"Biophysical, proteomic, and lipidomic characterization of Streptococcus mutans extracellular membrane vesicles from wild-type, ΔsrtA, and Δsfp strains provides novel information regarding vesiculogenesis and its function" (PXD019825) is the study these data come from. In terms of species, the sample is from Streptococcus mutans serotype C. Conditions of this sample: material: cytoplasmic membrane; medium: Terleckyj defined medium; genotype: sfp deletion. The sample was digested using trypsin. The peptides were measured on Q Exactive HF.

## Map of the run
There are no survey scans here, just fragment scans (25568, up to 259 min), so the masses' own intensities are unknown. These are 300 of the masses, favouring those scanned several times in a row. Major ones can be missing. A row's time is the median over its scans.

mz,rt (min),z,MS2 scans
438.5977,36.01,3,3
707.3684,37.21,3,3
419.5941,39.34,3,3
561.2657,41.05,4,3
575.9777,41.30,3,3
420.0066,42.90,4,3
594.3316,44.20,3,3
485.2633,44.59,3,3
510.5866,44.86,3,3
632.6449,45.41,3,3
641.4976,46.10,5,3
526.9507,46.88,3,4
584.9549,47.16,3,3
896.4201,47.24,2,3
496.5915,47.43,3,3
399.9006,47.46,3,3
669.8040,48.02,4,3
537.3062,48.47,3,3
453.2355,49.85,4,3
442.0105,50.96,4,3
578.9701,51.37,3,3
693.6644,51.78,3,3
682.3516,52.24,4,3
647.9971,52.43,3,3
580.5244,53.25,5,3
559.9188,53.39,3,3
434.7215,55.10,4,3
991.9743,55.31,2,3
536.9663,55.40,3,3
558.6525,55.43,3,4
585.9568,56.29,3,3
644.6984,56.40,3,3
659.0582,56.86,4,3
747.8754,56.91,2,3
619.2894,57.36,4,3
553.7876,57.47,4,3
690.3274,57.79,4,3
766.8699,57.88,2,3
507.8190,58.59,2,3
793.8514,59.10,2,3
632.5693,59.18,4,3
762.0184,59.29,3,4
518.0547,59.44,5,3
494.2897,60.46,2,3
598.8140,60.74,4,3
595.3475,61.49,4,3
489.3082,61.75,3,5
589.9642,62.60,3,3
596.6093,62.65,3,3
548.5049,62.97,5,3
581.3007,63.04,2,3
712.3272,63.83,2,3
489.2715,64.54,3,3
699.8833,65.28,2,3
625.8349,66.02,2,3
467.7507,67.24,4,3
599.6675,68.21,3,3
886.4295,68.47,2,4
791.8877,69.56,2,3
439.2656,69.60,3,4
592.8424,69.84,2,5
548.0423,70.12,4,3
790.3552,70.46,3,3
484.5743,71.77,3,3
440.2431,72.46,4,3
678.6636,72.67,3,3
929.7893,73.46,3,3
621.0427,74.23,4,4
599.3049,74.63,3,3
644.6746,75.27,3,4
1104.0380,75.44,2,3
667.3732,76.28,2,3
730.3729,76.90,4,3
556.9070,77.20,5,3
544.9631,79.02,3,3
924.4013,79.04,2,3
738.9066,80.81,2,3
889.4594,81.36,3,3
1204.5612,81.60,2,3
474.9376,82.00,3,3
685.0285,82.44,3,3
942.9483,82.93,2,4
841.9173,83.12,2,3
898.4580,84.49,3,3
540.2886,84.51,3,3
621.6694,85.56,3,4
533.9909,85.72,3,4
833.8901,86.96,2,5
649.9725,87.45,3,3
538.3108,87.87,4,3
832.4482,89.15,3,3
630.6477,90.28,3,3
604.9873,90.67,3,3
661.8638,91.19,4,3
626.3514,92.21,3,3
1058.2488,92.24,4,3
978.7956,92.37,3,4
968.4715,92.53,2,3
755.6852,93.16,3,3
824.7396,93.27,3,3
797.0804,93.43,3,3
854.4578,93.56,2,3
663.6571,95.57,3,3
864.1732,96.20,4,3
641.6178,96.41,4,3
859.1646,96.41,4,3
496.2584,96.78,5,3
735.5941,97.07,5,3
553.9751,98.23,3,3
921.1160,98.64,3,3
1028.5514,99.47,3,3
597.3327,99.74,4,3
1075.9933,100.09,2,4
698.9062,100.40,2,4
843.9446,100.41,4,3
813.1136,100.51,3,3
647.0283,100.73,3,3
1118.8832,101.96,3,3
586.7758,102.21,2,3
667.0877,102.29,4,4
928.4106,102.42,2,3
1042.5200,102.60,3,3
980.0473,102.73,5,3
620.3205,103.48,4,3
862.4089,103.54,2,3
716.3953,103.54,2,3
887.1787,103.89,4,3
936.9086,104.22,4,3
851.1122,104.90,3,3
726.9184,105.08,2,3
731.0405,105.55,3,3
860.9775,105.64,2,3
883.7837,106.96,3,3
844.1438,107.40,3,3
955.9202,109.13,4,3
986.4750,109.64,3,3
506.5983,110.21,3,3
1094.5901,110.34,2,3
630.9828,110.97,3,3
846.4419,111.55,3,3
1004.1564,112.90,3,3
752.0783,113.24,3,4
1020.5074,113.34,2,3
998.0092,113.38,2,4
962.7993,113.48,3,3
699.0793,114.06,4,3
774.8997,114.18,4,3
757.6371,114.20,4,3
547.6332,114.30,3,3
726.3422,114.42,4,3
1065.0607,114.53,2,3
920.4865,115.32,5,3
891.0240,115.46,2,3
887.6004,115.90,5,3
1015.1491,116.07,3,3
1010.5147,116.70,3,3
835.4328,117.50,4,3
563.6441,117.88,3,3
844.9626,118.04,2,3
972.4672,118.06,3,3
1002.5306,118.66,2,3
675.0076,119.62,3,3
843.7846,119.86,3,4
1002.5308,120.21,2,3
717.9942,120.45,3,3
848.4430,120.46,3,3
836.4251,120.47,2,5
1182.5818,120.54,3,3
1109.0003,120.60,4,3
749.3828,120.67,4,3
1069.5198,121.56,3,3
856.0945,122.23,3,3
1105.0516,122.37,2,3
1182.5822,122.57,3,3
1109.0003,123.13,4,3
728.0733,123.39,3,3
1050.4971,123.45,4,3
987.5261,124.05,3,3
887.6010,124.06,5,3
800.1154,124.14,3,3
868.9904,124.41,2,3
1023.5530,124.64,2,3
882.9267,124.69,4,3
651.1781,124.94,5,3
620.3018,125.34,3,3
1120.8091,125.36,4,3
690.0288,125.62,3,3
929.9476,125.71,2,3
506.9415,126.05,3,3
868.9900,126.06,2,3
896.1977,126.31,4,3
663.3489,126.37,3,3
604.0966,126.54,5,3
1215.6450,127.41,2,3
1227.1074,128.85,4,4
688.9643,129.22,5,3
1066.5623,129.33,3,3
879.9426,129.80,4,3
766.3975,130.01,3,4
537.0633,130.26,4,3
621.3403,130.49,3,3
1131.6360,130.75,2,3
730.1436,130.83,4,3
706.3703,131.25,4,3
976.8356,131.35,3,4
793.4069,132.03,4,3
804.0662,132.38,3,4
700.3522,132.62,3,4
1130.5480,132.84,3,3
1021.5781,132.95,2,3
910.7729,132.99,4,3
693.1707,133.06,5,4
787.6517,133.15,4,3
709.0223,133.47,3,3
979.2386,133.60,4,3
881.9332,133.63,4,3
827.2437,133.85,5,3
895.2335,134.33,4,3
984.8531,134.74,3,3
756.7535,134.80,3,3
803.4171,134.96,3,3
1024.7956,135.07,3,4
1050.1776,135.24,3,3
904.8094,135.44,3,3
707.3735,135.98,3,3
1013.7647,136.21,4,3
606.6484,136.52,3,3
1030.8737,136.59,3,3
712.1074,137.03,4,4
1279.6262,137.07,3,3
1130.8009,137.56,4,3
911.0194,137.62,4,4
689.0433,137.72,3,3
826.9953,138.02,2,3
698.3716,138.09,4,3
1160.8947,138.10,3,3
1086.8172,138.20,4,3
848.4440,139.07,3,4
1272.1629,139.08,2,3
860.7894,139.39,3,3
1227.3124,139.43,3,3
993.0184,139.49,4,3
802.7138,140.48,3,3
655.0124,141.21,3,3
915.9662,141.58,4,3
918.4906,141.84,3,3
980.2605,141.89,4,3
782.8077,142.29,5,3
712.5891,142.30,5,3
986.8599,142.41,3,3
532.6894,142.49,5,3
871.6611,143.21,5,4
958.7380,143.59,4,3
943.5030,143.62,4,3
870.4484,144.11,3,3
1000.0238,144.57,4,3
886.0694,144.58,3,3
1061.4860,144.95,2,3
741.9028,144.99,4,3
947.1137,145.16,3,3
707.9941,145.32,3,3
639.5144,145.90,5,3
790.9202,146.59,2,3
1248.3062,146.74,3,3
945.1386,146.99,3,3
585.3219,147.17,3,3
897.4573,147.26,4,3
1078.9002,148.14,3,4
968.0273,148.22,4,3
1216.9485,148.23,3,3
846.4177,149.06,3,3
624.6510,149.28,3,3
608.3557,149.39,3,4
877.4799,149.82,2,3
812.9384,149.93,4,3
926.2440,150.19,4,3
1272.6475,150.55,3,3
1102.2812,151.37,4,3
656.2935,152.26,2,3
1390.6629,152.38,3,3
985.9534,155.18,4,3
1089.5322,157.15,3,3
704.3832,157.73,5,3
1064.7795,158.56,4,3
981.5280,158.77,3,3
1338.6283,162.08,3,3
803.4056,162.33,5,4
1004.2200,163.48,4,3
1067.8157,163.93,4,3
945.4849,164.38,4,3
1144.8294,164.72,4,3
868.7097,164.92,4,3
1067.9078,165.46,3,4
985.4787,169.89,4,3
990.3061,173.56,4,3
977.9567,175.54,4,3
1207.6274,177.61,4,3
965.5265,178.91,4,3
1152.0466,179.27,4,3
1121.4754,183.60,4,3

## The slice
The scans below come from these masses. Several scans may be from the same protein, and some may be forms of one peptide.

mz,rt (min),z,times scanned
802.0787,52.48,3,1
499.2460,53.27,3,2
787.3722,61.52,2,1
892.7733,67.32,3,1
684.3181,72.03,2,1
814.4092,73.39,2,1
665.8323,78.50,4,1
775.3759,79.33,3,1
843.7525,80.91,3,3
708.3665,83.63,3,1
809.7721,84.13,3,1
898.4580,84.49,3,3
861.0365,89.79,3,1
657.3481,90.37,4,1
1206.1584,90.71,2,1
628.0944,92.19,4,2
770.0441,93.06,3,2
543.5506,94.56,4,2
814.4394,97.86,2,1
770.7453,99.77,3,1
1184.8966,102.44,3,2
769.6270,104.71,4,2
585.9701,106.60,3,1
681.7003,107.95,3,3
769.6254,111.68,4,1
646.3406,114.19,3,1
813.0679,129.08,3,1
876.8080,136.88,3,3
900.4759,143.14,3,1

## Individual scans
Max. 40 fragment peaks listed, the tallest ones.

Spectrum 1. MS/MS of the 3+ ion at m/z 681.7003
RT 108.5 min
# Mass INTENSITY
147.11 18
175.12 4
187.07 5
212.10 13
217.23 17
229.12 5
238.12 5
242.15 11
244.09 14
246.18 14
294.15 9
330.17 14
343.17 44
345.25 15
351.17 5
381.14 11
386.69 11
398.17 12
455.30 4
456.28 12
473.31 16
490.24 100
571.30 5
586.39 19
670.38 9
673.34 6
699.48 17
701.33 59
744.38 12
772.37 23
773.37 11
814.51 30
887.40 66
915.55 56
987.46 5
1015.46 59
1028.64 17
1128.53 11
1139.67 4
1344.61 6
Peak identities:
| m/z | ion |
|---|---|
| 147.11 | y1+ +K |
| 246.18 | y2+ +V |
| 345.25 | y3+ +V |
| 473.31 | y4+ +Q |
| 586.39 | y5+ +L |
| 699.48 | y6+ +L |
| 814.51 | y7+ +D |
| 915.55 | y8+ +T |
| 1028.64 | y9+ +L |
| 343.17 | b3+ +RAD |
| 490.24 | b4+ +F |
| 294.15 | b5++ +P |
| 701.33 | b6+ +N |
| 351.17 | b6++ |
| 772.37 | b7+ +A |
| 386.69 | b7++ |
| 887.40 | b8+ +D |
| 1015.46 | b9+ +Q |
| 1128.53 | b10+ +L |
| 1344.61 | b12+ +TD |
| 456.28 | y4-NH3+ |
| 1139.67 | y10-NH3+ |
| 673.34 | a6+ |
| 744.38 | a7+ |
| 987.46 | a9+ |
| 187.07 | AD internal |
| 212.10 | PN internal |
| 229.12 | DL internal |
| 242.15 | QL internal |
| 244.09 | DQ internal |
| 330.17 | LTD internal |
| 398.17 | PNAD internal |
Possible sequences:
- RADFPNADQLTDLLQVVK | 0.99
Protein: Malolactic enzyme (IGS65_008360, A0AAX1K1Q5)

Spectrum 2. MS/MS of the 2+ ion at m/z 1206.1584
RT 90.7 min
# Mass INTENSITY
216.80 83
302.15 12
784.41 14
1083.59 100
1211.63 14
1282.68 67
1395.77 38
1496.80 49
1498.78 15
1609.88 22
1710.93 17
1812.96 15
Peak identities:
| m/z | ion |
|---|---|
| 1083.59 | y9+ |
| 1211.63 | y10+ +Q |
| 1282.68 | y11+ +A |
| 1395.77 | y12+ +I |
| 1496.80 | y13+ +T |
| 1609.88 | y14+ +L |
| 1710.93 | y15+ +T |
| 302.15 | b3+ +MIG |
| 784.41 | b8-H2O+ |
Possible sequences:
- MIGLNATTLTIAQPQVQTNIQR | 0.90
Protein: Lysozyme (atlA, B0I2Y7)

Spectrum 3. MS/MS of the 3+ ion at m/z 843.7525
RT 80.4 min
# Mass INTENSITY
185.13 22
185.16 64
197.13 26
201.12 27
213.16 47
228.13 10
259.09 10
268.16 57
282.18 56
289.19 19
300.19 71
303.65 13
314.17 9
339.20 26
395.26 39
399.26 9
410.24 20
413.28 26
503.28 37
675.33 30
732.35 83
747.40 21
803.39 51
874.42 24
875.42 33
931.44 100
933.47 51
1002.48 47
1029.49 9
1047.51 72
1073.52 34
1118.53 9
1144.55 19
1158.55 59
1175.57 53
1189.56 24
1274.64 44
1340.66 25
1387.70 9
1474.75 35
Peak identities:
| m/z | ion |
|---|---|
| 289.19 | y3+ +AAK |
| 675.33 | y7+ |
| 732.35 | y8+ +G |
| 803.39 | y9+ +A |
| 874.42 | y10+ +A |
| 931.44 | y11+ +G |
| 1002.48 | y12+ +A |
| 1073.52 | y13+ +A |
| 1144.55 | y14+ +A |
| 1340.66 | y16+ +PV |
| 185.13 | b2+ +AI |
| 314.17 | b3+ +E |
| 875.42 | b8+ |
| 1047.51 | b10+ +TA |
| 1118.53 | b11+ +A |
| 1189.56 | b12+ +A |
| 201.12 | y2-NH3+ |
| 1029.49 | b10-H2O+ |
| 197.13 | PV internal |
| 259.09 | EE internal |
| 268.16 | APV internal |
| 339.20 | AAPV internal |
| 410.24 | PVAAA internal |
Possible sequences:
- AIEEEFGVTAAAPVAAAGAAGGEEAAAK | 0.99
Protein: Large ribosomal subunit protein bL12 (rplL, Q8DUG9)
Looks chimeric with: IVSLVQNGEMINELK (2+, m/z 843.96): b2+ 213.16, b3+ 300.19, b4+ 413.28, y4+ 503.28, y6+ 747.40, y8+ 933.47, y10+ 1175.57, y11+ 1274.64, y13+ 1474.75

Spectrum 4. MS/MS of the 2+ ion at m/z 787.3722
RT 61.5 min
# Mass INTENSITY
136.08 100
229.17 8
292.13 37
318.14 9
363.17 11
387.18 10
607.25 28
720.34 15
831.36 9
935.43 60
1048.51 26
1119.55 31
Peak identities:
| m/z | ion |
|---|---|
| 607.25 | y5+ |
| 720.34 | y6+ +L |
| 935.43 | y8+ +SQ |
| 1048.51 | y9+ +I |
| 1119.55 | y10+ +A |
| 292.13 | b3+ +GAY |
| 387.18 | y3-H2O+ |
| 136.08 | imm Y |
Possible sequences:
- GAYYAISQLSDEEK | 0.90
Protein: L-threonine dehydratase (ilvA, A0AAX1K1M0)

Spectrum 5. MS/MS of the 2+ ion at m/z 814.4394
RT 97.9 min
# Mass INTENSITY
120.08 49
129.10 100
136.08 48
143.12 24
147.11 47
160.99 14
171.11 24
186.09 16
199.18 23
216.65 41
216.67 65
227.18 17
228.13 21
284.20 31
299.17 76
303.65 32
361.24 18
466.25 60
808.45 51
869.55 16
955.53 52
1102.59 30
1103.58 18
Peak identities:
| m/z | ion |
|---|---|
| 147.11 | y1+ +K |
| 361.24 | y3+ +TI |
| 808.45 | y8+ |
| 955.53 | y9+ +F |
| 1102.59 | y10+ +F |
| 171.11 | b2+ +IG |
| 299.17 | b3+ +Q |
| 129.10 | y1-H2O+ |
| 143.12 | a2+ |
| 186.09 | GQ internal |
| 228.13 | QV internal |
| 120.08 | imm F |
Possible sequences:
- IGQVQFFGGSFVTIK | 0.90
Protein: L-threonine dehydratase (ilvA, A0AAX1K1M0)

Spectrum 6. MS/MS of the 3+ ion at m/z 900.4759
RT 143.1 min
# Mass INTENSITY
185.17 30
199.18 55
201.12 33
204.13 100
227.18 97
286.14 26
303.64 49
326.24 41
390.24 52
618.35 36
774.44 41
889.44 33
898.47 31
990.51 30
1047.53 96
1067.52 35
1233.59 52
Peak identities:
| m/z | ion |
|---|---|
| 204.13 | y2+ +GK |
| 390.24 | y4+ +SV |
| 618.35 | y6+ +DI |
| 774.44 | y8+ +GV |
| 990.51 | y10+ +TN(deam) |
| 1047.53 | y11+ +G |
| 227.18 | b2+ +LI |
| 326.24 | b3+ +V |
| 199.18 | a2+ |
| 201.12 | VT internal |
| 286.14 | IGD internal |
Possible sequences:
- LIVVTDAEGILGIGDWGTN(deam)GVDISVGK | 0.90
Protein: Malolactic enzyme (IGS65_008360, A0AAX1K1Q5)

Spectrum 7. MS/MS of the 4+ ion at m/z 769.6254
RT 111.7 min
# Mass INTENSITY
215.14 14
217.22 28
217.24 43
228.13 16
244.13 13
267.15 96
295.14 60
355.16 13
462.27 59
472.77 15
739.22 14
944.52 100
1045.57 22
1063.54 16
Peak identities:
| m/z | ion |
|---|---|
| 462.27 | y4+ |
| 944.52 | y8+ |
| 472.77 | y8++ |
| 1045.57 | y9+ +T |
| 295.14 | b2+ +FF |
| 267.15 | a2+ |
| 215.14 | LT internal |
| 244.13 | DK internal |
| 355.16 | PEQ internal |
Possible sequences:
- FFMVDKQGLLFDDMDDLTPEQKPFAK | 0.60
Protein: Malolactic enzyme (IGS65_008360, A0AAX1K1Q5), if the peptide is right

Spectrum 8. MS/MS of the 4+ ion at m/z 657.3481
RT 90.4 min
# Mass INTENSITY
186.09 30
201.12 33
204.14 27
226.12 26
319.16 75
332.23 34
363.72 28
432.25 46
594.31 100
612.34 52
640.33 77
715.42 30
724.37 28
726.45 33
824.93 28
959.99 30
Peak identities:
| m/z | ion |
|---|---|
| 204.14 | y2+ +GK |
| 332.23 | y3+ +K |
| 724.37 | y13++ |
| 186.09 | b2+ +QG |
| 612.34 | b6+ |
| 226.12 | PAG internal |
Possible sequences:
- QGIIAEPAGAASIAALEEMKDDIKGK | 0.60
Protein: L-threonine dehydratase (ilvA, A0AAX1K1M0), if the peptide is right

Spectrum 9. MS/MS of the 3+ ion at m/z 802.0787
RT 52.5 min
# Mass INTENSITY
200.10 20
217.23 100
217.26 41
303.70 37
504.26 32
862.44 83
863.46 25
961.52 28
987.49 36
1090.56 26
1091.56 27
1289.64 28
Peak identities:
| m/z | ion |
|---|---|
| 504.26 | y4+ |
| 862.44 | y8+ |
| 961.52 | y9+ +V |
| 1090.56 | y10+ +E |
| 1289.64 | y12+ +AQ |
| 987.49 | b9+ |
| 200.10 | QA internal |
| 1091.56 | y10+ M+1 |
Possible sequences:
- SSLTQDKQVQAQEVTSAVVEEK | 0.60
Protein: Lysozyme (atlA, B0I2Y7), if the peptide is right

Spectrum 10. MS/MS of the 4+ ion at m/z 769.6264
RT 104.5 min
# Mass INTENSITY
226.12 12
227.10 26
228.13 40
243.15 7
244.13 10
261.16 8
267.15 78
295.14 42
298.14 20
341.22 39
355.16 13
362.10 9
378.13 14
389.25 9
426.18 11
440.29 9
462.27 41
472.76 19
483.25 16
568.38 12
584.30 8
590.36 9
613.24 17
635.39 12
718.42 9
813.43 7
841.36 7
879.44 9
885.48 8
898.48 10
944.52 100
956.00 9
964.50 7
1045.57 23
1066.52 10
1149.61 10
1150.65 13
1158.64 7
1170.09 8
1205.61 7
Peak identities:
| m/z | ion |
|---|---|
| 462.27 | y4+ |
| 590.36 | y5+ +K |
| 718.42 | y6+ +Q |
| 944.52 | y8+ +PE |
| 472.76 | y8++ |
| 1045.57 | y9+ +T |
| 1158.64 | y10+ +L |
| 295.14 | b2+ +FF |
| 426.18 | b3+ +M |
| 267.15 | a2+ |
| 227.10 | PE internal |
| 244.13 | DK internal |
| 261.16 | LF internal |
| 355.16 | PEQ internal |
| 362.10 | DDM internal |
| 378.13 | FDD internal |
| 483.25 | PEQK internal |
Possible sequences:
- FFMVDKQGLLFDDMDDLTPEQKPFAK | 0.90
Protein: Malolactic enzyme (IGS65_008360, A0AAX1K1Q5)

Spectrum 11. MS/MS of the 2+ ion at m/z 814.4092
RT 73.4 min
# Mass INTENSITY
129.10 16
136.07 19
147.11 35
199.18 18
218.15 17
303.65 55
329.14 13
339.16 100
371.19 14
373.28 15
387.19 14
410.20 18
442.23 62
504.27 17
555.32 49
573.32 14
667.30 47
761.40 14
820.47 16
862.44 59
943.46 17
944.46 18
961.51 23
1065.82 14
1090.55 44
Peak identities:
| m/z | ion |
|---|---|
| 147.11 | y1+ +K |
| 504.27 | y4+ +VEE |
| 761.40 | y7+ +SAV |
| 862.44 | y8+ +T |
| 961.51 | y9+ +V |
| 1090.55 | y10+ +E |
| 339.16 | b3+ +(pyro)-QVQ |
| 410.20 | b4+ +A |
| 667.30 | b6+ +QE |
| 129.10 | y1-H2O+ |
| 387.19 | y3-H2O+ |
| 329.14 | AQE internal |
Possible sequences:
- (pyro)-QVQAQEVTSAVVEEK | 0.99
Protein: Lysozyme (atlA, B0I2Y7)

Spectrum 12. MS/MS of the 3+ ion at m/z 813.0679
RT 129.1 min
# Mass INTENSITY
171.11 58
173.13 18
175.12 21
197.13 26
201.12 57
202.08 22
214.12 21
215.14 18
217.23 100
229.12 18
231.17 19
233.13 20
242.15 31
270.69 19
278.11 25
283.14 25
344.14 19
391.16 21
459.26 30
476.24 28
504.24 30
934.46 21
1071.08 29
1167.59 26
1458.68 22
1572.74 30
Peak identities:
| m/z | ion |
|---|---|
| 231.17 | y2+ +LV |
| 171.11 | b2+ +LG |
| 242.15 | b3+ +A |
| 504.24 | b5+ +FD |
| 934.46 | b9+ |
Possible sequences:
- LGAFDPGYINLHGNESLYNMLV | 0.60
Protein: L-threonine dehydratase (ilvA, A0AAX1K1M0), if the peptide is right

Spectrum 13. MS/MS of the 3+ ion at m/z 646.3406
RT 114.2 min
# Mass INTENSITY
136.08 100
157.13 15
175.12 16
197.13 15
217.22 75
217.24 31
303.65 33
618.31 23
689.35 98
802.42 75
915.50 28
Peak identities:
| m/z | ion |
|---|---|
| 618.31 | y5+ |
| 689.35 | y6+ +A |
| 802.42 | y7+ +I |
| 915.50 | y8+ +L |
| 136.08 | imm Y |
Possible sequences:
- AAIDNGGLFYLIADENIK | 0.60
Protein: Urocanate reductase (urdA, Q8DW88), if the peptide is right

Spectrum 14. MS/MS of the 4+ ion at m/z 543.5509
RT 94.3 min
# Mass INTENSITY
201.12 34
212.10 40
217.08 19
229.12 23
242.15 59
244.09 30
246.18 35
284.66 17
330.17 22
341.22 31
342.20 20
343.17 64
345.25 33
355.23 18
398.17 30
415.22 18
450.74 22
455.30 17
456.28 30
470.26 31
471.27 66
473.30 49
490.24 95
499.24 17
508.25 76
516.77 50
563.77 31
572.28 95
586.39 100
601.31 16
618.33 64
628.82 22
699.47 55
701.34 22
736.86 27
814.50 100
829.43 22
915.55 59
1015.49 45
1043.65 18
Against scan 1, the neutral mass is about 128.10 Da heavier. The peaks in common include scan 1's y2+, y3+, y4+, y5+, y6+, y7+ and y8+. Shifted by that mass, divided by the ion's charge: that scan's b3+ to 471.27 (b4+ here), b4+ to 618.33 (b5+ here), b6+ to 829.43 (b7+ here), b6++ to 415.22 (b7++ here), b7++ to 450.74 (b8++ here).
Peak identities:
| m/z | ion |
|---|---|
| 246.18 | y2+ +VK |
| 345.25 | y3+ +V |
| 473.30 | y4+ +Q |
| 586.39 | y5+ +L |
| 699.47 | y6+ +L |
| 814.50 | y7+ +D |
| 915.55 | y8+ +T |
| 471.27 | b4+ |
| 618.33 | b5+ +F |
| 829.43 | b7+ +PN |
| 415.22 | b7++ |
| 450.74 | b8++ +A |
| 1015.49 | b9+ +D |
| 508.25 | b9++ |
| 572.28 | b10++ +Q |
| 628.82 | b11++ +L |
| 736.86 | b13++ +TD |
| 455.30 | y4-H2O+ |
| 456.28 | y4-NH3+ |
| 601.31 | b5-NH3+ |
| 499.24 | b9-H2O++ |
| 563.77 | b10-NH3++ |
| 201.12 | DL-CO internal |
| 212.10 | PN internal |
| 217.08 | TD internal |
| 229.12 | DL internal |
| 242.15 | QL internal |
| 244.09 | DQ internal |
| 330.17 | LTD internal |
| 341.22 | LQV internal |
| 342.20 | DLL internal |
| 343.17 | RAD internal |
| 355.23 | LLQ internal |
| 398.17 | PNAD internal |
| 470.26 | DLLQ internal |
| 490.24 | RADF internal |
Possible sequences:
- KRADFPNADQLTDLLQVVK | 0.99
Protein: Malolactic enzyme (IGS65_008360, A0AAX1K1Q5)

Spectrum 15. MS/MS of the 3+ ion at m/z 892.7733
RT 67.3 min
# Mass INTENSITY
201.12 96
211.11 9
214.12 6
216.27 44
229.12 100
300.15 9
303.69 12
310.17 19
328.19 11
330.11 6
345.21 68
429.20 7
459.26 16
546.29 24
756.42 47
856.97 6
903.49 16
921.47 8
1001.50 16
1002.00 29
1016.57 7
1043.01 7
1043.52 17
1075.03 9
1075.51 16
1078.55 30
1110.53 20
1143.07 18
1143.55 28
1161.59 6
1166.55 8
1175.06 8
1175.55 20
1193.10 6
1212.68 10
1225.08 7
Peak identities:
| m/z | ion |
|---|---|
| 345.21 | y3+ +PTK |
| 459.26 | y4+ +N |
| 546.29 | y5+ +S |
| 756.42 | y7+ +PI |
| 903.49 | y8+ +F |
| 1016.57 | y9+ +I |
| 1212.68 | y11+ +PV |
| 856.97 | y15++ |
| 1001.50 | y17++ +C(cam)E |
| 1075.03 | y18++ +M(ox) |
| 1110.53 | y19++ +A |
| 1175.06 | y20++ +E |
| 229.12 | b2+ +EV |
| 328.19 | b3+ +V |
| 1166.55 | b20++ |
| 1143.07 | y20-CH4SO++ |
| 211.11 | b2-H2O+ |
| 310.17 | b3-H2O+ |
| 201.12 | a2+ |
| 300.15 | VEA internal |
| 1002.00 | y17++ M+1 |
| 1175.55 | y20++ M+1 |
Possible sequences:
- EVVEAM(ox)C(cam)ENTERPVIFPISNPTK | 0.99
Protein: Malolactic enzyme (IGS65_008360, A0AAX1K1Q5)

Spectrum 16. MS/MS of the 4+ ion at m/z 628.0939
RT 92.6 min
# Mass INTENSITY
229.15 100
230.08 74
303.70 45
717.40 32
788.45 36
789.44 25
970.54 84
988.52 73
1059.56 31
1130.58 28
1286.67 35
Peak identities:
| m/z | ion |
|---|---|
| 717.40 | y6+ |
| 788.45 | y7+ +A |
| 988.52 | y9+ +AE |
| 1059.56 | y10+ +A |
| 1130.58 | y11+ +A |
| 1286.67 | y13+ +GV |
| 970.54 | y19++ |
Possible sequences:
- GLVDNAPSVLKEGVAAAEAEELKAK | 0.90
Protein: Large ribosomal subunit protein bL12 (rplL, Q8DUG9)

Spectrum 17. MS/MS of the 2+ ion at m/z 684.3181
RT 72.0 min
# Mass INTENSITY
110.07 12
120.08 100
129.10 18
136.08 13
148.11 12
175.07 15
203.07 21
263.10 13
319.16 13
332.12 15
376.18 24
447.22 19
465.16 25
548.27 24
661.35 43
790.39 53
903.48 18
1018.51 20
Peak identities:
| m/z | ion |
|---|---|
| 319.16 | y3+ +GDK |
| 376.18 | y4+ +G |
| 447.22 | y5+ +A |
| 548.27 | y6+ +T |
| 661.35 | y7+ +L |
| 790.39 | y8+ +E |
| 903.48 | y9+ +I |
| 1018.51 | y10+ +D |
| 203.07 | b2+ +DS |
| 465.16 | b4+ +FD |
| 129.10 | y1-H2O+ |
| 332.12 | b3-H2O+ |
| 175.07 | a2+ |
| 263.10 | FD internal |
| 120.08 | imm F |
Possible sequences:
- DSFDIELTAGGDK | 0.99
Protein: Large ribosomal subunit protein bL12 (rplL, Q8DUG9)

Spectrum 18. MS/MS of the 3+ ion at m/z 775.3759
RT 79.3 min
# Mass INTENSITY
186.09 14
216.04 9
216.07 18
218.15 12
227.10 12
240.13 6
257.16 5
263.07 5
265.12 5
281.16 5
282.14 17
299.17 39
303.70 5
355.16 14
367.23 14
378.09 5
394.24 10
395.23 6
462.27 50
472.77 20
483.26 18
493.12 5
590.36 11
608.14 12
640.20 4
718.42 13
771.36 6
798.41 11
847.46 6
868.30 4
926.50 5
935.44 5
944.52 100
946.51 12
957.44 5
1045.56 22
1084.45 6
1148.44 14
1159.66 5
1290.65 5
Relative to scan 10, this peptide measures about 751.37 Da lighter. Shared peaks include scan 10's y4+, y5+, y6+, y8+, y8++ and y9+.
Peak identities:
| m/z | ion |
|---|---|
| 218.15 | y2+ +AK |
| 462.27 | y4+ +PF |
| 590.36 | y5+ +K |
| 718.42 | y6+ +Q |
| 847.46 | y7+ +E |
| 944.52 | y8+ +P |
| 472.77 | y8++ |
| 1045.56 | y9+ +T |
| 186.09 | b2+ +QG |
| 299.17 | b3+ +L |
| 926.50 | y8-H2O+ |
| 281.16 | b3-H2O+ |
| 282.14 | b3-NH3+ |
| 394.24 | b4-H2O+ |
| 395.23 | b4-NH3+ |
| 771.36 | b7-H2O+ |
| 1148.44 | b10-H2O+ |
| 227.10 | PE internal |
| 257.16 | QK internal |
| 263.07 | DM(ox) internal |
| 355.16 | PEQ internal |
| 378.09 | DDM(ox) internal |
| 483.26 | PEQK internal |
| 493.12 | DDM(ox)D internal |
Possible sequences:
- QGLLFDDM(ox)DDLTPEQKPFAK | 0.90
Protein: Malolactic enzyme (IGS65_008360, A0AAX1K1Q5)

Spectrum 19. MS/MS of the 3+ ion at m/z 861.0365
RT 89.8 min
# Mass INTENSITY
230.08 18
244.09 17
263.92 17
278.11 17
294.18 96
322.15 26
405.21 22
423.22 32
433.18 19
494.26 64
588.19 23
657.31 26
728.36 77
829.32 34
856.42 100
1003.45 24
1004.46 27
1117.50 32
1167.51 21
Peak identities:
| m/z | ion |
|---|---|
| 294.18 | y2+ +FK |
| 423.22 | y3+ +E |
| 494.26 | y4+ +A |
| 657.31 | y5+ +Y |
| 728.36 | y6+ +A |
| 856.42 | y8+ +GA |
| 1003.45 | y9+ +M(ox) |
| 1117.50 | y10+ +N |
| 230.08 | b2+ +ND |
| 588.19 | b5+ +QDD |
| 829.32 | b7+ +LQ |
| 405.21 | y3-H2O+ |
| 1167.51 | y20-H2O++ |
| 1004.46 | y9+ M+1 |
Possible sequences:
- NDQDDLQWYTANNM(ox)GAAYAEFK | 0.99
Protein: Lysozyme (atlA, B0I2Y7)

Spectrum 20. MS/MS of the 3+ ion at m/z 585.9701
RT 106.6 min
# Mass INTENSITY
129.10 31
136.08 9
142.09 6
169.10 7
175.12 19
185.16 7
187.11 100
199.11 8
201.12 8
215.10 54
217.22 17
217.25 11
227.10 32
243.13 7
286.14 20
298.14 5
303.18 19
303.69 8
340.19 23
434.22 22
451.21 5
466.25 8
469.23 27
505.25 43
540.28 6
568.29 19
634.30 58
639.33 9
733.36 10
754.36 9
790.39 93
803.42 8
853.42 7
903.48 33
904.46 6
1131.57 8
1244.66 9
Peak identities:
| m/z | ion |
|---|---|
| 175.12 | y1+ +R |
| 303.18 | y3+ +GA |
| 434.22 | y4+ +M |
| 505.25 | y5+ +A |
| 634.30 | y6+ +E |
| 733.36 | y7+ +V |
| 790.39 | y8+ +G |
| 903.48 | y9+ +I |
| 1131.57 | y11+ +EV |
| 1244.66 | y12+ +I |
| 215.10 | b2+ +DV |
| 286.14 | b3+ +A |
| 754.36 | b7+ |
| 853.42 | b8+ +V |
| 187.11 | a2+ |
| 169.10 | AP internal |
| 199.11 | PE-CO internal |
| 227.10 | PE internal |
| 243.13 | EI internal |
| 298.14 | APE internal |
| 340.19 | PEI internal |
| 469.23 | PEIE internal |
| 568.29 | PEIEV internal |
Possible sequences:
- DVAPEIEVIGVEAMGAR | 0.99
Protein: L-threonine dehydratase (ilvA, A0AAX1K1M0)

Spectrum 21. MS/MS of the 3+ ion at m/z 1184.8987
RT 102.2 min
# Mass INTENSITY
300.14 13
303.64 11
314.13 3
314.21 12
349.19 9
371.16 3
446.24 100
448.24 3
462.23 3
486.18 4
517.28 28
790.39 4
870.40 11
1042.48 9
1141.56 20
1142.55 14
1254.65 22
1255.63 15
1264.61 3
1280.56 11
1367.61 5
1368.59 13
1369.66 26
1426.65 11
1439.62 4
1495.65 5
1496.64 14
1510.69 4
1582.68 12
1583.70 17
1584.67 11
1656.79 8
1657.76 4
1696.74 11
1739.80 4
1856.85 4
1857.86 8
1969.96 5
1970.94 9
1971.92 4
Peak identities: no ion series assigned
Possible sequences: not identified

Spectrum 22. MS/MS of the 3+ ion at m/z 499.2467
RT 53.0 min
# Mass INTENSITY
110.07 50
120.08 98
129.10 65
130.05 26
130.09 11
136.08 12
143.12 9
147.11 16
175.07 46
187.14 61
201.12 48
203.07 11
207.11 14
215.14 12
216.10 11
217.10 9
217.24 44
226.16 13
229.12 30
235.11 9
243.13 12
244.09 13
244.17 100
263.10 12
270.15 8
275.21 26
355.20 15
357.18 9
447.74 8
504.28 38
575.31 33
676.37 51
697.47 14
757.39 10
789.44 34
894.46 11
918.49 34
Compared with scan 17, this peptide measures about 128.10 Da heavier. The peaks in common include that scan's b2+. Moved by the same mass: that scan's y4+ to 504.28 (y5+ here), y5+ to 575.31 (y6+ here), y6+ to 676.37 (y7+ here), y7+ to 789.44 (y8+ here), y8+ to 918.49 (y9+ here).
Peak identities:
| m/z | ion |
|---|---|
| 147.11 | y1+ +K |
| 275.21 | y2+ +K |
| 504.28 | y5+ +GGD |
| 575.31 | y6+ +A |
| 676.37 | y7+ +T |
| 789.44 | y8+ +L |
| 918.49 | y9+ +E |
| 203.07 | b2+ +DS |
| 129.10 | y1-H2O+ |
| 130.09 | y1-NH3+ |
| 175.07 | a2+ |
| 120.08 | imm F |
Possible sequences:
- DSFDIELTAGGDKK | 0.99
Protein: Large ribosomal subunit protein bL12 (rplL, Q8DUG9)

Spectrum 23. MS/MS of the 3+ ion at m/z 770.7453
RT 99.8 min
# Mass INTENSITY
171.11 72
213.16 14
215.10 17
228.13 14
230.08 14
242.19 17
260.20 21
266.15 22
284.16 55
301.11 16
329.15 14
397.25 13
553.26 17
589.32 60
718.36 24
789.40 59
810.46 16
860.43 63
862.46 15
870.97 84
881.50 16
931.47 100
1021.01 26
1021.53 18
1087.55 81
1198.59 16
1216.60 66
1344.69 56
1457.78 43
Relative to scan 16, the neutral mass is about 199.13 Da lighter. Moved by the same mass, divided by the ion's charge: scan 16's y7+ to 589.32 (y5+ here), y9+ to 789.40 (y7+ here), y10+ to 860.43 (y8+ here), y13+ to 1087.55 (y11+ here), y19++ to 870.97 (y17++ here).
Peak identities:
| m/z | ion |
|---|---|
| 260.20 | y2+ +LK |
| 589.32 | y5+ +AEE |
| 718.36 | y6+ +E |
| 789.40 | y7+ +A |
| 860.43 | y8+ +A |
| 931.47 | y9+ +A |
| 1087.55 | y11+ +GV |
| 1216.60 | y12+ +E |
| 1344.69 | y13+ +K |
| 1457.78 | y14+ +L |
| 870.97 | y17++ +PSV |
| 1021.01 | y20++ +DNA |
| 171.11 | b2+ +GL |
| 1198.59 | y12-H2O+ |
| 862.46 | y17-NH3++ |
| 553.26 | b6-NH3+ |
| 242.19 | a3+ |
| 213.16 | LV internal |
| 215.10 | VD internal |
| 228.13 | GVA internal |
| 230.08 | DN internal |
| 266.15 | PSV-H2O internal |
| 284.16 | PSV internal |
| 301.11 | DNA internal |
| 329.15 | VDN internal |
| 397.25 | PSVL internal |
Possible sequences:
- GLVDNAPSVLKEGVAAAEAEELK | 0.99
Protein: Large ribosomal subunit protein bL12 (rplL, Q8DUG9)

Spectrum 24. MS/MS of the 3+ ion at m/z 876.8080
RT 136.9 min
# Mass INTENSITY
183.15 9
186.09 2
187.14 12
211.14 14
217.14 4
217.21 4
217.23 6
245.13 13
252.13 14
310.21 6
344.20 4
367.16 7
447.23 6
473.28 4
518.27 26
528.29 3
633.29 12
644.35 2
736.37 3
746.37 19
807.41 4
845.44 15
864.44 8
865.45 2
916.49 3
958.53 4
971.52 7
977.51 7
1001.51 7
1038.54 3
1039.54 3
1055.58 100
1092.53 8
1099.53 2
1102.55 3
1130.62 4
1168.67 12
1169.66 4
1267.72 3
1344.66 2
Peak identities:
| m/z | ion |
|---|---|
| 447.23 | y4+ |
| 518.27 | y5+ +A |
| 633.29 | y6+ +D |
| 746.37 | y7+ +I |
| 845.44 | y8+ +V |
| 958.53 | y9+ +L |
| 1055.58 | y10+ +P |
| 528.29 | y10++ |
| 1168.67 | y11+ +L |
| 1267.72 | y12+ +V |
| 245.13 | b2+ +LM |
| 344.20 | b3+ +V |
| 736.37 | b7+ |
| 807.41 | b8+ +A |
| 864.44 | b9+ +G |
| 977.51 | b10+ +I |
| 1092.53 | b11+ +D |
| 1038.54 | y10-NH3+ |
| 217.14 | a2+ |
| 183.15 | LP-CO internal |
| 211.14 | LP internal |
| 310.21 | VLP internal |
| 1039.54 | y10-NH3+ M+1 |
Possible sequences:
- LMVYTGAAGIDPATVLPLVIDAGTNR | 0.99
Protein: Malolactic enzyme (IGS65_008360, A0AAX1K1Q5)

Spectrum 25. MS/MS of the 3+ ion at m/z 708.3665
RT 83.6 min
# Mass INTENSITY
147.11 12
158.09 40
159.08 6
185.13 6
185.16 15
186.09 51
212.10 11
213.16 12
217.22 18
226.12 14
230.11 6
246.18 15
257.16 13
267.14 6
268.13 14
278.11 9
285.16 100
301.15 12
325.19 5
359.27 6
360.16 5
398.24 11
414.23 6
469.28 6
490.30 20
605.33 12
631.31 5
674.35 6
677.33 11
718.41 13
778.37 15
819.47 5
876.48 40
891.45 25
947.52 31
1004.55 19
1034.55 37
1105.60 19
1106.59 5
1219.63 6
Peak identities:
| m/z | ion |
|---|---|
| 147.11 | y1+ +K |
| 246.18 | y2+ +V |
| 359.27 | y3+ +I |
| 490.30 | y4+ +M |
| 605.33 | y5+ +D |
| 718.41 | y6+ +I |
| 819.47 | y7+ +T |
| 876.48 | y8+ +G |
| 947.52 | y9+ +A |
| 1034.55 | y10+ +S |
| 1105.60 | y11+ +A |
| 1219.63 | y12+ +N |
| 186.09 | b2+ +NA |
| 285.16 | b3+ +V |
| 398.24 | b4+ +I |
| 469.28 | b5+ +A |
| 267.14 | b3-H2O+ |
| 268.13 | b3-NH3+ |
| 158.09 | a2+ |
| 257.16 | a3+ |
| 159.08 | AS internal |
| 185.13 | IA internal |
| 185.16 | VI-CO internal |
| 212.10 | AAS-H2O internal |
| 213.16 | VI internal |
| 230.11 | AAS internal |
| 278.11 | NY internal |
| 360.16 | IDM internal |
Possible sequences:
- NAVIAASNYNASAGTIDMIVK | 0.99
Protein: Lysozyme (atlA, B0I2Y7)

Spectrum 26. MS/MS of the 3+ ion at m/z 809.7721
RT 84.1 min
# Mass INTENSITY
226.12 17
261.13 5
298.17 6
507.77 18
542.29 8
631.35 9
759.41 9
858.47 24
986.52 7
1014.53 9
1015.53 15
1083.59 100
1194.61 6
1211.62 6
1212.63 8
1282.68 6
Peak identities:
| m/z | ion |
|---|---|
| 631.35 | y5+ |
| 759.41 | y6+ +Q |
| 858.47 | y7+ +V |
| 986.52 | y8+ +Q |
| 1083.59 | y9+ +P |
| 542.29 | y9++ |
| 1282.68 | y11+ +AQ |
| 261.13 | b2+ +M(ox)I |
| 1194.61 | y10-NH3+ |
| 1014.53 | b10-H2O+ |
| 226.12 | QP internal |
Possible sequences:
- M(ox)IGLNATTLTIAQPQVQTNIQR | 0.90
Protein: Lysozyme (atlA, B0I2Y7)

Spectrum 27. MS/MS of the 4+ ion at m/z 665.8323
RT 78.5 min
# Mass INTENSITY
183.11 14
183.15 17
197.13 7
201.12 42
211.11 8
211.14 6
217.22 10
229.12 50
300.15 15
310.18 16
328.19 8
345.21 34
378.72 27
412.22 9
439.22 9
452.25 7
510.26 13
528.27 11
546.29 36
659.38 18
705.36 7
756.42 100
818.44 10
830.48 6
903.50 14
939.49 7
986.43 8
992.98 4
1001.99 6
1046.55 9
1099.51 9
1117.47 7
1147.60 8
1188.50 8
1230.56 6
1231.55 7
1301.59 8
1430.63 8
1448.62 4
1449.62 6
Against scan 15, the neutral mass is about 16.00 Da lighter. Recurring here: scan 15's b2+, b3+, y3+, y5+, y7+ and y8+.
Peak identities:
| m/z | ion |
|---|---|
| 345.21 | y3+ +PTK |
| 546.29 | y5+ +SN |
| 659.38 | y6+ +I |
| 756.42 | y7+ +P |
| 378.72 | y7++ |
| 903.50 | y8+ +F |
| 452.25 | y8++ |
| 229.12 | b2+ +EV |
| 328.19 | b3+ +V |
| 528.27 | b5+ +EA |
| 1448.62 | b12+ |
| 992.98 | y17-NH3++ |
| 211.11 | b2-H2O+ |
| 310.18 | b3-H2O+ |
| 439.22 | b4-H2O+ |
| 510.26 | b5-H2O+ |
| 201.12 | a2+ |
| 183.15 | PI-CO internal |
| 197.13 | PV internal |
| 211.14 | PI internal |
| 300.15 | VEA internal |
| 412.22 | PISN internal |
| 1449.62 | b12+ M+1 |
Possible sequences:
- EVVEAMC(cam)ENTERPVIFPISNPTK | 0.90
Protein: Malolactic enzyme (IGS65_008360, A0AAX1K1Q5)

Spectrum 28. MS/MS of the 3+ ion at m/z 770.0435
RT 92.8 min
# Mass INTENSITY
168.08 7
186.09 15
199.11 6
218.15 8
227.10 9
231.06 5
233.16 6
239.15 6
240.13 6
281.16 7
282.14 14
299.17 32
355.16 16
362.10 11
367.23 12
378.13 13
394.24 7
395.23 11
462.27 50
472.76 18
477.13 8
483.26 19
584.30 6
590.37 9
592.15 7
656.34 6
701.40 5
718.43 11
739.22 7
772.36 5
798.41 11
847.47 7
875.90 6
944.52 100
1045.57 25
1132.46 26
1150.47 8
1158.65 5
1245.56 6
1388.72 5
Against scan 18, the neutral mass is about 16.00 Da lighter. Recurring here: that scan's y2+, y4+, y5+, y6+, y7+, y8+, y8++ and y9+.
Peak identities:
| m/z | ion |
|---|---|
| 218.15 | y2+ +AK |
| 462.27 | y4+ +PF |
| 590.37 | y5+ +K |
| 718.43 | y6+ +Q |
| 847.47 | y7+ +E |
| 944.52 | y8+ +P |
| 472.76 | y8++ |
| 1045.57 | y9+ +T |
| 1158.65 | y10+ +L |
| 1388.72 | y12+ +DD |
| 186.09 | b2+ +QG |
| 299.17 | b3+ +L |
| 1150.47 | b10+ |
| 701.40 | y6-NH3+ |
| 168.08 | b2-H2O+ |
| 281.16 | b3-H2O+ |
| 282.14 | b3-NH3+ |
| 394.24 | b4-H2O+ |
| 395.23 | b4-NH3+ |
| 656.34 | b6-H2O+ |
| 1132.46 | b10-H2O+ |
| 199.11 | TP internal |
| 227.10 | PE internal |
| 231.06 | DD internal |
| 355.16 | PEQ internal |
| 362.10 | DDM internal |
| 378.13 | FDD internal |
| 477.13 | DDMD internal |
| 483.26 | PEQK internal |
Possible sequences:
- QGLLFDDMDDLTPEQKPFAK | 0.99
Protein: Malolactic enzyme (IGS65_008360, A0AAX1K1Q5)

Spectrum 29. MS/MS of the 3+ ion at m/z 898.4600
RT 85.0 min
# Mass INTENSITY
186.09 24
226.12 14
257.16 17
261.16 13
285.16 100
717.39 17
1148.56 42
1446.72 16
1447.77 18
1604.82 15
Relative to scan 25, this peptide measures about 570.28 Da heavier. Recurring here: that scan's b2+ and b3+. Shifted by that mass: scan 25's y1+ to 717.39 (y7+ here), y10+ to 1604.82 (y16+ here).
Peak identities:
| m/z | ion |
|---|---|
| 261.16 | y3+ +GGK |
| 717.39 | y7+ |
| 1604.82 | y16+ |
| 1148.56 | y23++ |
| 186.09 | b2+ +NA |
| 285.16 | b3+ +V |
| 257.16 | a3+ |
Possible sequences:
- NAVIAASNYNASAGTIDMIVKQEAGGK | 0.60
Protein: Lysozyme (atlA, B0I2Y7), if the peptide is right

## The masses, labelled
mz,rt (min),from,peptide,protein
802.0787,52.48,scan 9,SSLTQDKQVQAQEVTSAVVEEK (uncertain),"atlA, if the peptide is right"
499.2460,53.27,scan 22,DSFDIELTAGGDKK,rplL
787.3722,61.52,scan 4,GAYYAISQLSDEEK,ilvA
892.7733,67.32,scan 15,EVVEAM(ox)C(cam)ENTERPVIFPISNPTK,Malolactic enzyme (A0AAX1K1Q5)
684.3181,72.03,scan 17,DSFDIELTAGGDK,rplL
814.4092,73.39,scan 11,(pyro)-QVQAQEVTSAVVEEK,atlA
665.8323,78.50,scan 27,EVVEAMC(cam)ENTERPVIFPISNPTK,Malolactic enzyme (A0AAX1K1Q5)
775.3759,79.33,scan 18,QGLLFDDM(ox)DDLTPEQKPFAK,Malolactic enzyme (A0AAX1K1Q5)
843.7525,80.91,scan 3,AIEEEFGVTAAAPVAAAGAAGGEEAAAK,rplL
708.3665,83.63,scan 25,NAVIAASNYNASAGTIDMIVK,atlA
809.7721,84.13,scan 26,M(ox)IGLNATTLTIAQPQVQTNIQR,atlA
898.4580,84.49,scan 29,NAVIAASNYNASAGTIDMIVKQEAGGK (uncertain),"atlA, if the peptide is right"
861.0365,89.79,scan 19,NDQDDLQWYTANNM(ox)GAAYAEFK,atlA
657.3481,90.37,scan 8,QGIIAEPAGAASIAALEEMKDDIKGK (uncertain),"ilvA, if the peptide is right"
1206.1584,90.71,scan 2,MIGLNATTLTIAQPQVQTNIQR,atlA
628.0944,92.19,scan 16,GLVDNAPSVLKEGVAAAEAEELKAK,rplL
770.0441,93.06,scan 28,QGLLFDDMDDLTPEQKPFAK,Malolactic enzyme (A0AAX1K1Q5)
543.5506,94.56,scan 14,KRADFPNADQLTDLLQVVK,Malolactic enzyme (A0AAX1K1Q5)
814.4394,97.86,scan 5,IGQVQFFGGSFVTIK,ilvA
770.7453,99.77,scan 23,GLVDNAPSVLKEGVAAAEAEELK,rplL
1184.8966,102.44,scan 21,no label,-
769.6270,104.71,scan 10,FFMVDKQGLLFDDMDDLTPEQKPFAK,Malolactic enzyme (A0AAX1K1Q5)
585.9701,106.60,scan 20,DVAPEIEVIGVEAMGAR,ilvA
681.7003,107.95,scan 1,RADFPNADQLTDLLQVVK,Malolactic enzyme (A0AAX1K1Q5)
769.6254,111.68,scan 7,FFMVDKQGLLFDDMDDLTPEQKPFAK (uncertain),"Malolactic enzyme (A0AAX1K1Q5), if the peptide is right"
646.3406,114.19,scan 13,AAIDNGGLFYLIADENIK (uncertain),"urdA, if the peptide is right"
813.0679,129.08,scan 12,LGAFDPGYINLHGNESLYNMLV (uncertain),"ilvA, if the peptide is right"
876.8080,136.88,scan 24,LMVYTGAAGIDPATVLPLVIDAGTNR,Malolactic enzyme (A0AAX1K1Q5)
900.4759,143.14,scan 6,LIVVTDAEGILGIGDWGTN(deam)GVDISVGK,Malolactic enzyme (A0AAX1K1Q5)

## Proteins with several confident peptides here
- Scans 1, 6, 10, 14, 15, 18, 24, 27 and 28: 7 peptides of Malolactic enzyme (IGS65_008360, A0AAX1K1Q5). These scans cover residues 137-189, 320-364 and 384-406 of its 540 residues. Scan 7 may belong here too.
- Scans 2, 11, 19, 25 and 26: 4 peptides of Lysozyme (atlA, B0I2Y7). These scans cover residues 178-192, 217-238, 258-279 and 666-686 of its 979 residues. Scans 9 and 29 may belong here too.
- Scans 3, 16, 17, 22 and 23: 5 peptides of Large ribosomal subunit protein bL12 (rplL, Q8DUG9). These scans cover residues 26-67 and 87-111 of its 122 residues.
- Scans 4, 5 and 20: 3 peptides of L-threonine dehydratase (ilvA, A0AAX1K1M0). These scans cover residues 54-67, 107-121 and 198-214 of its 416 residues. Scans 8 and 12 may belong here too.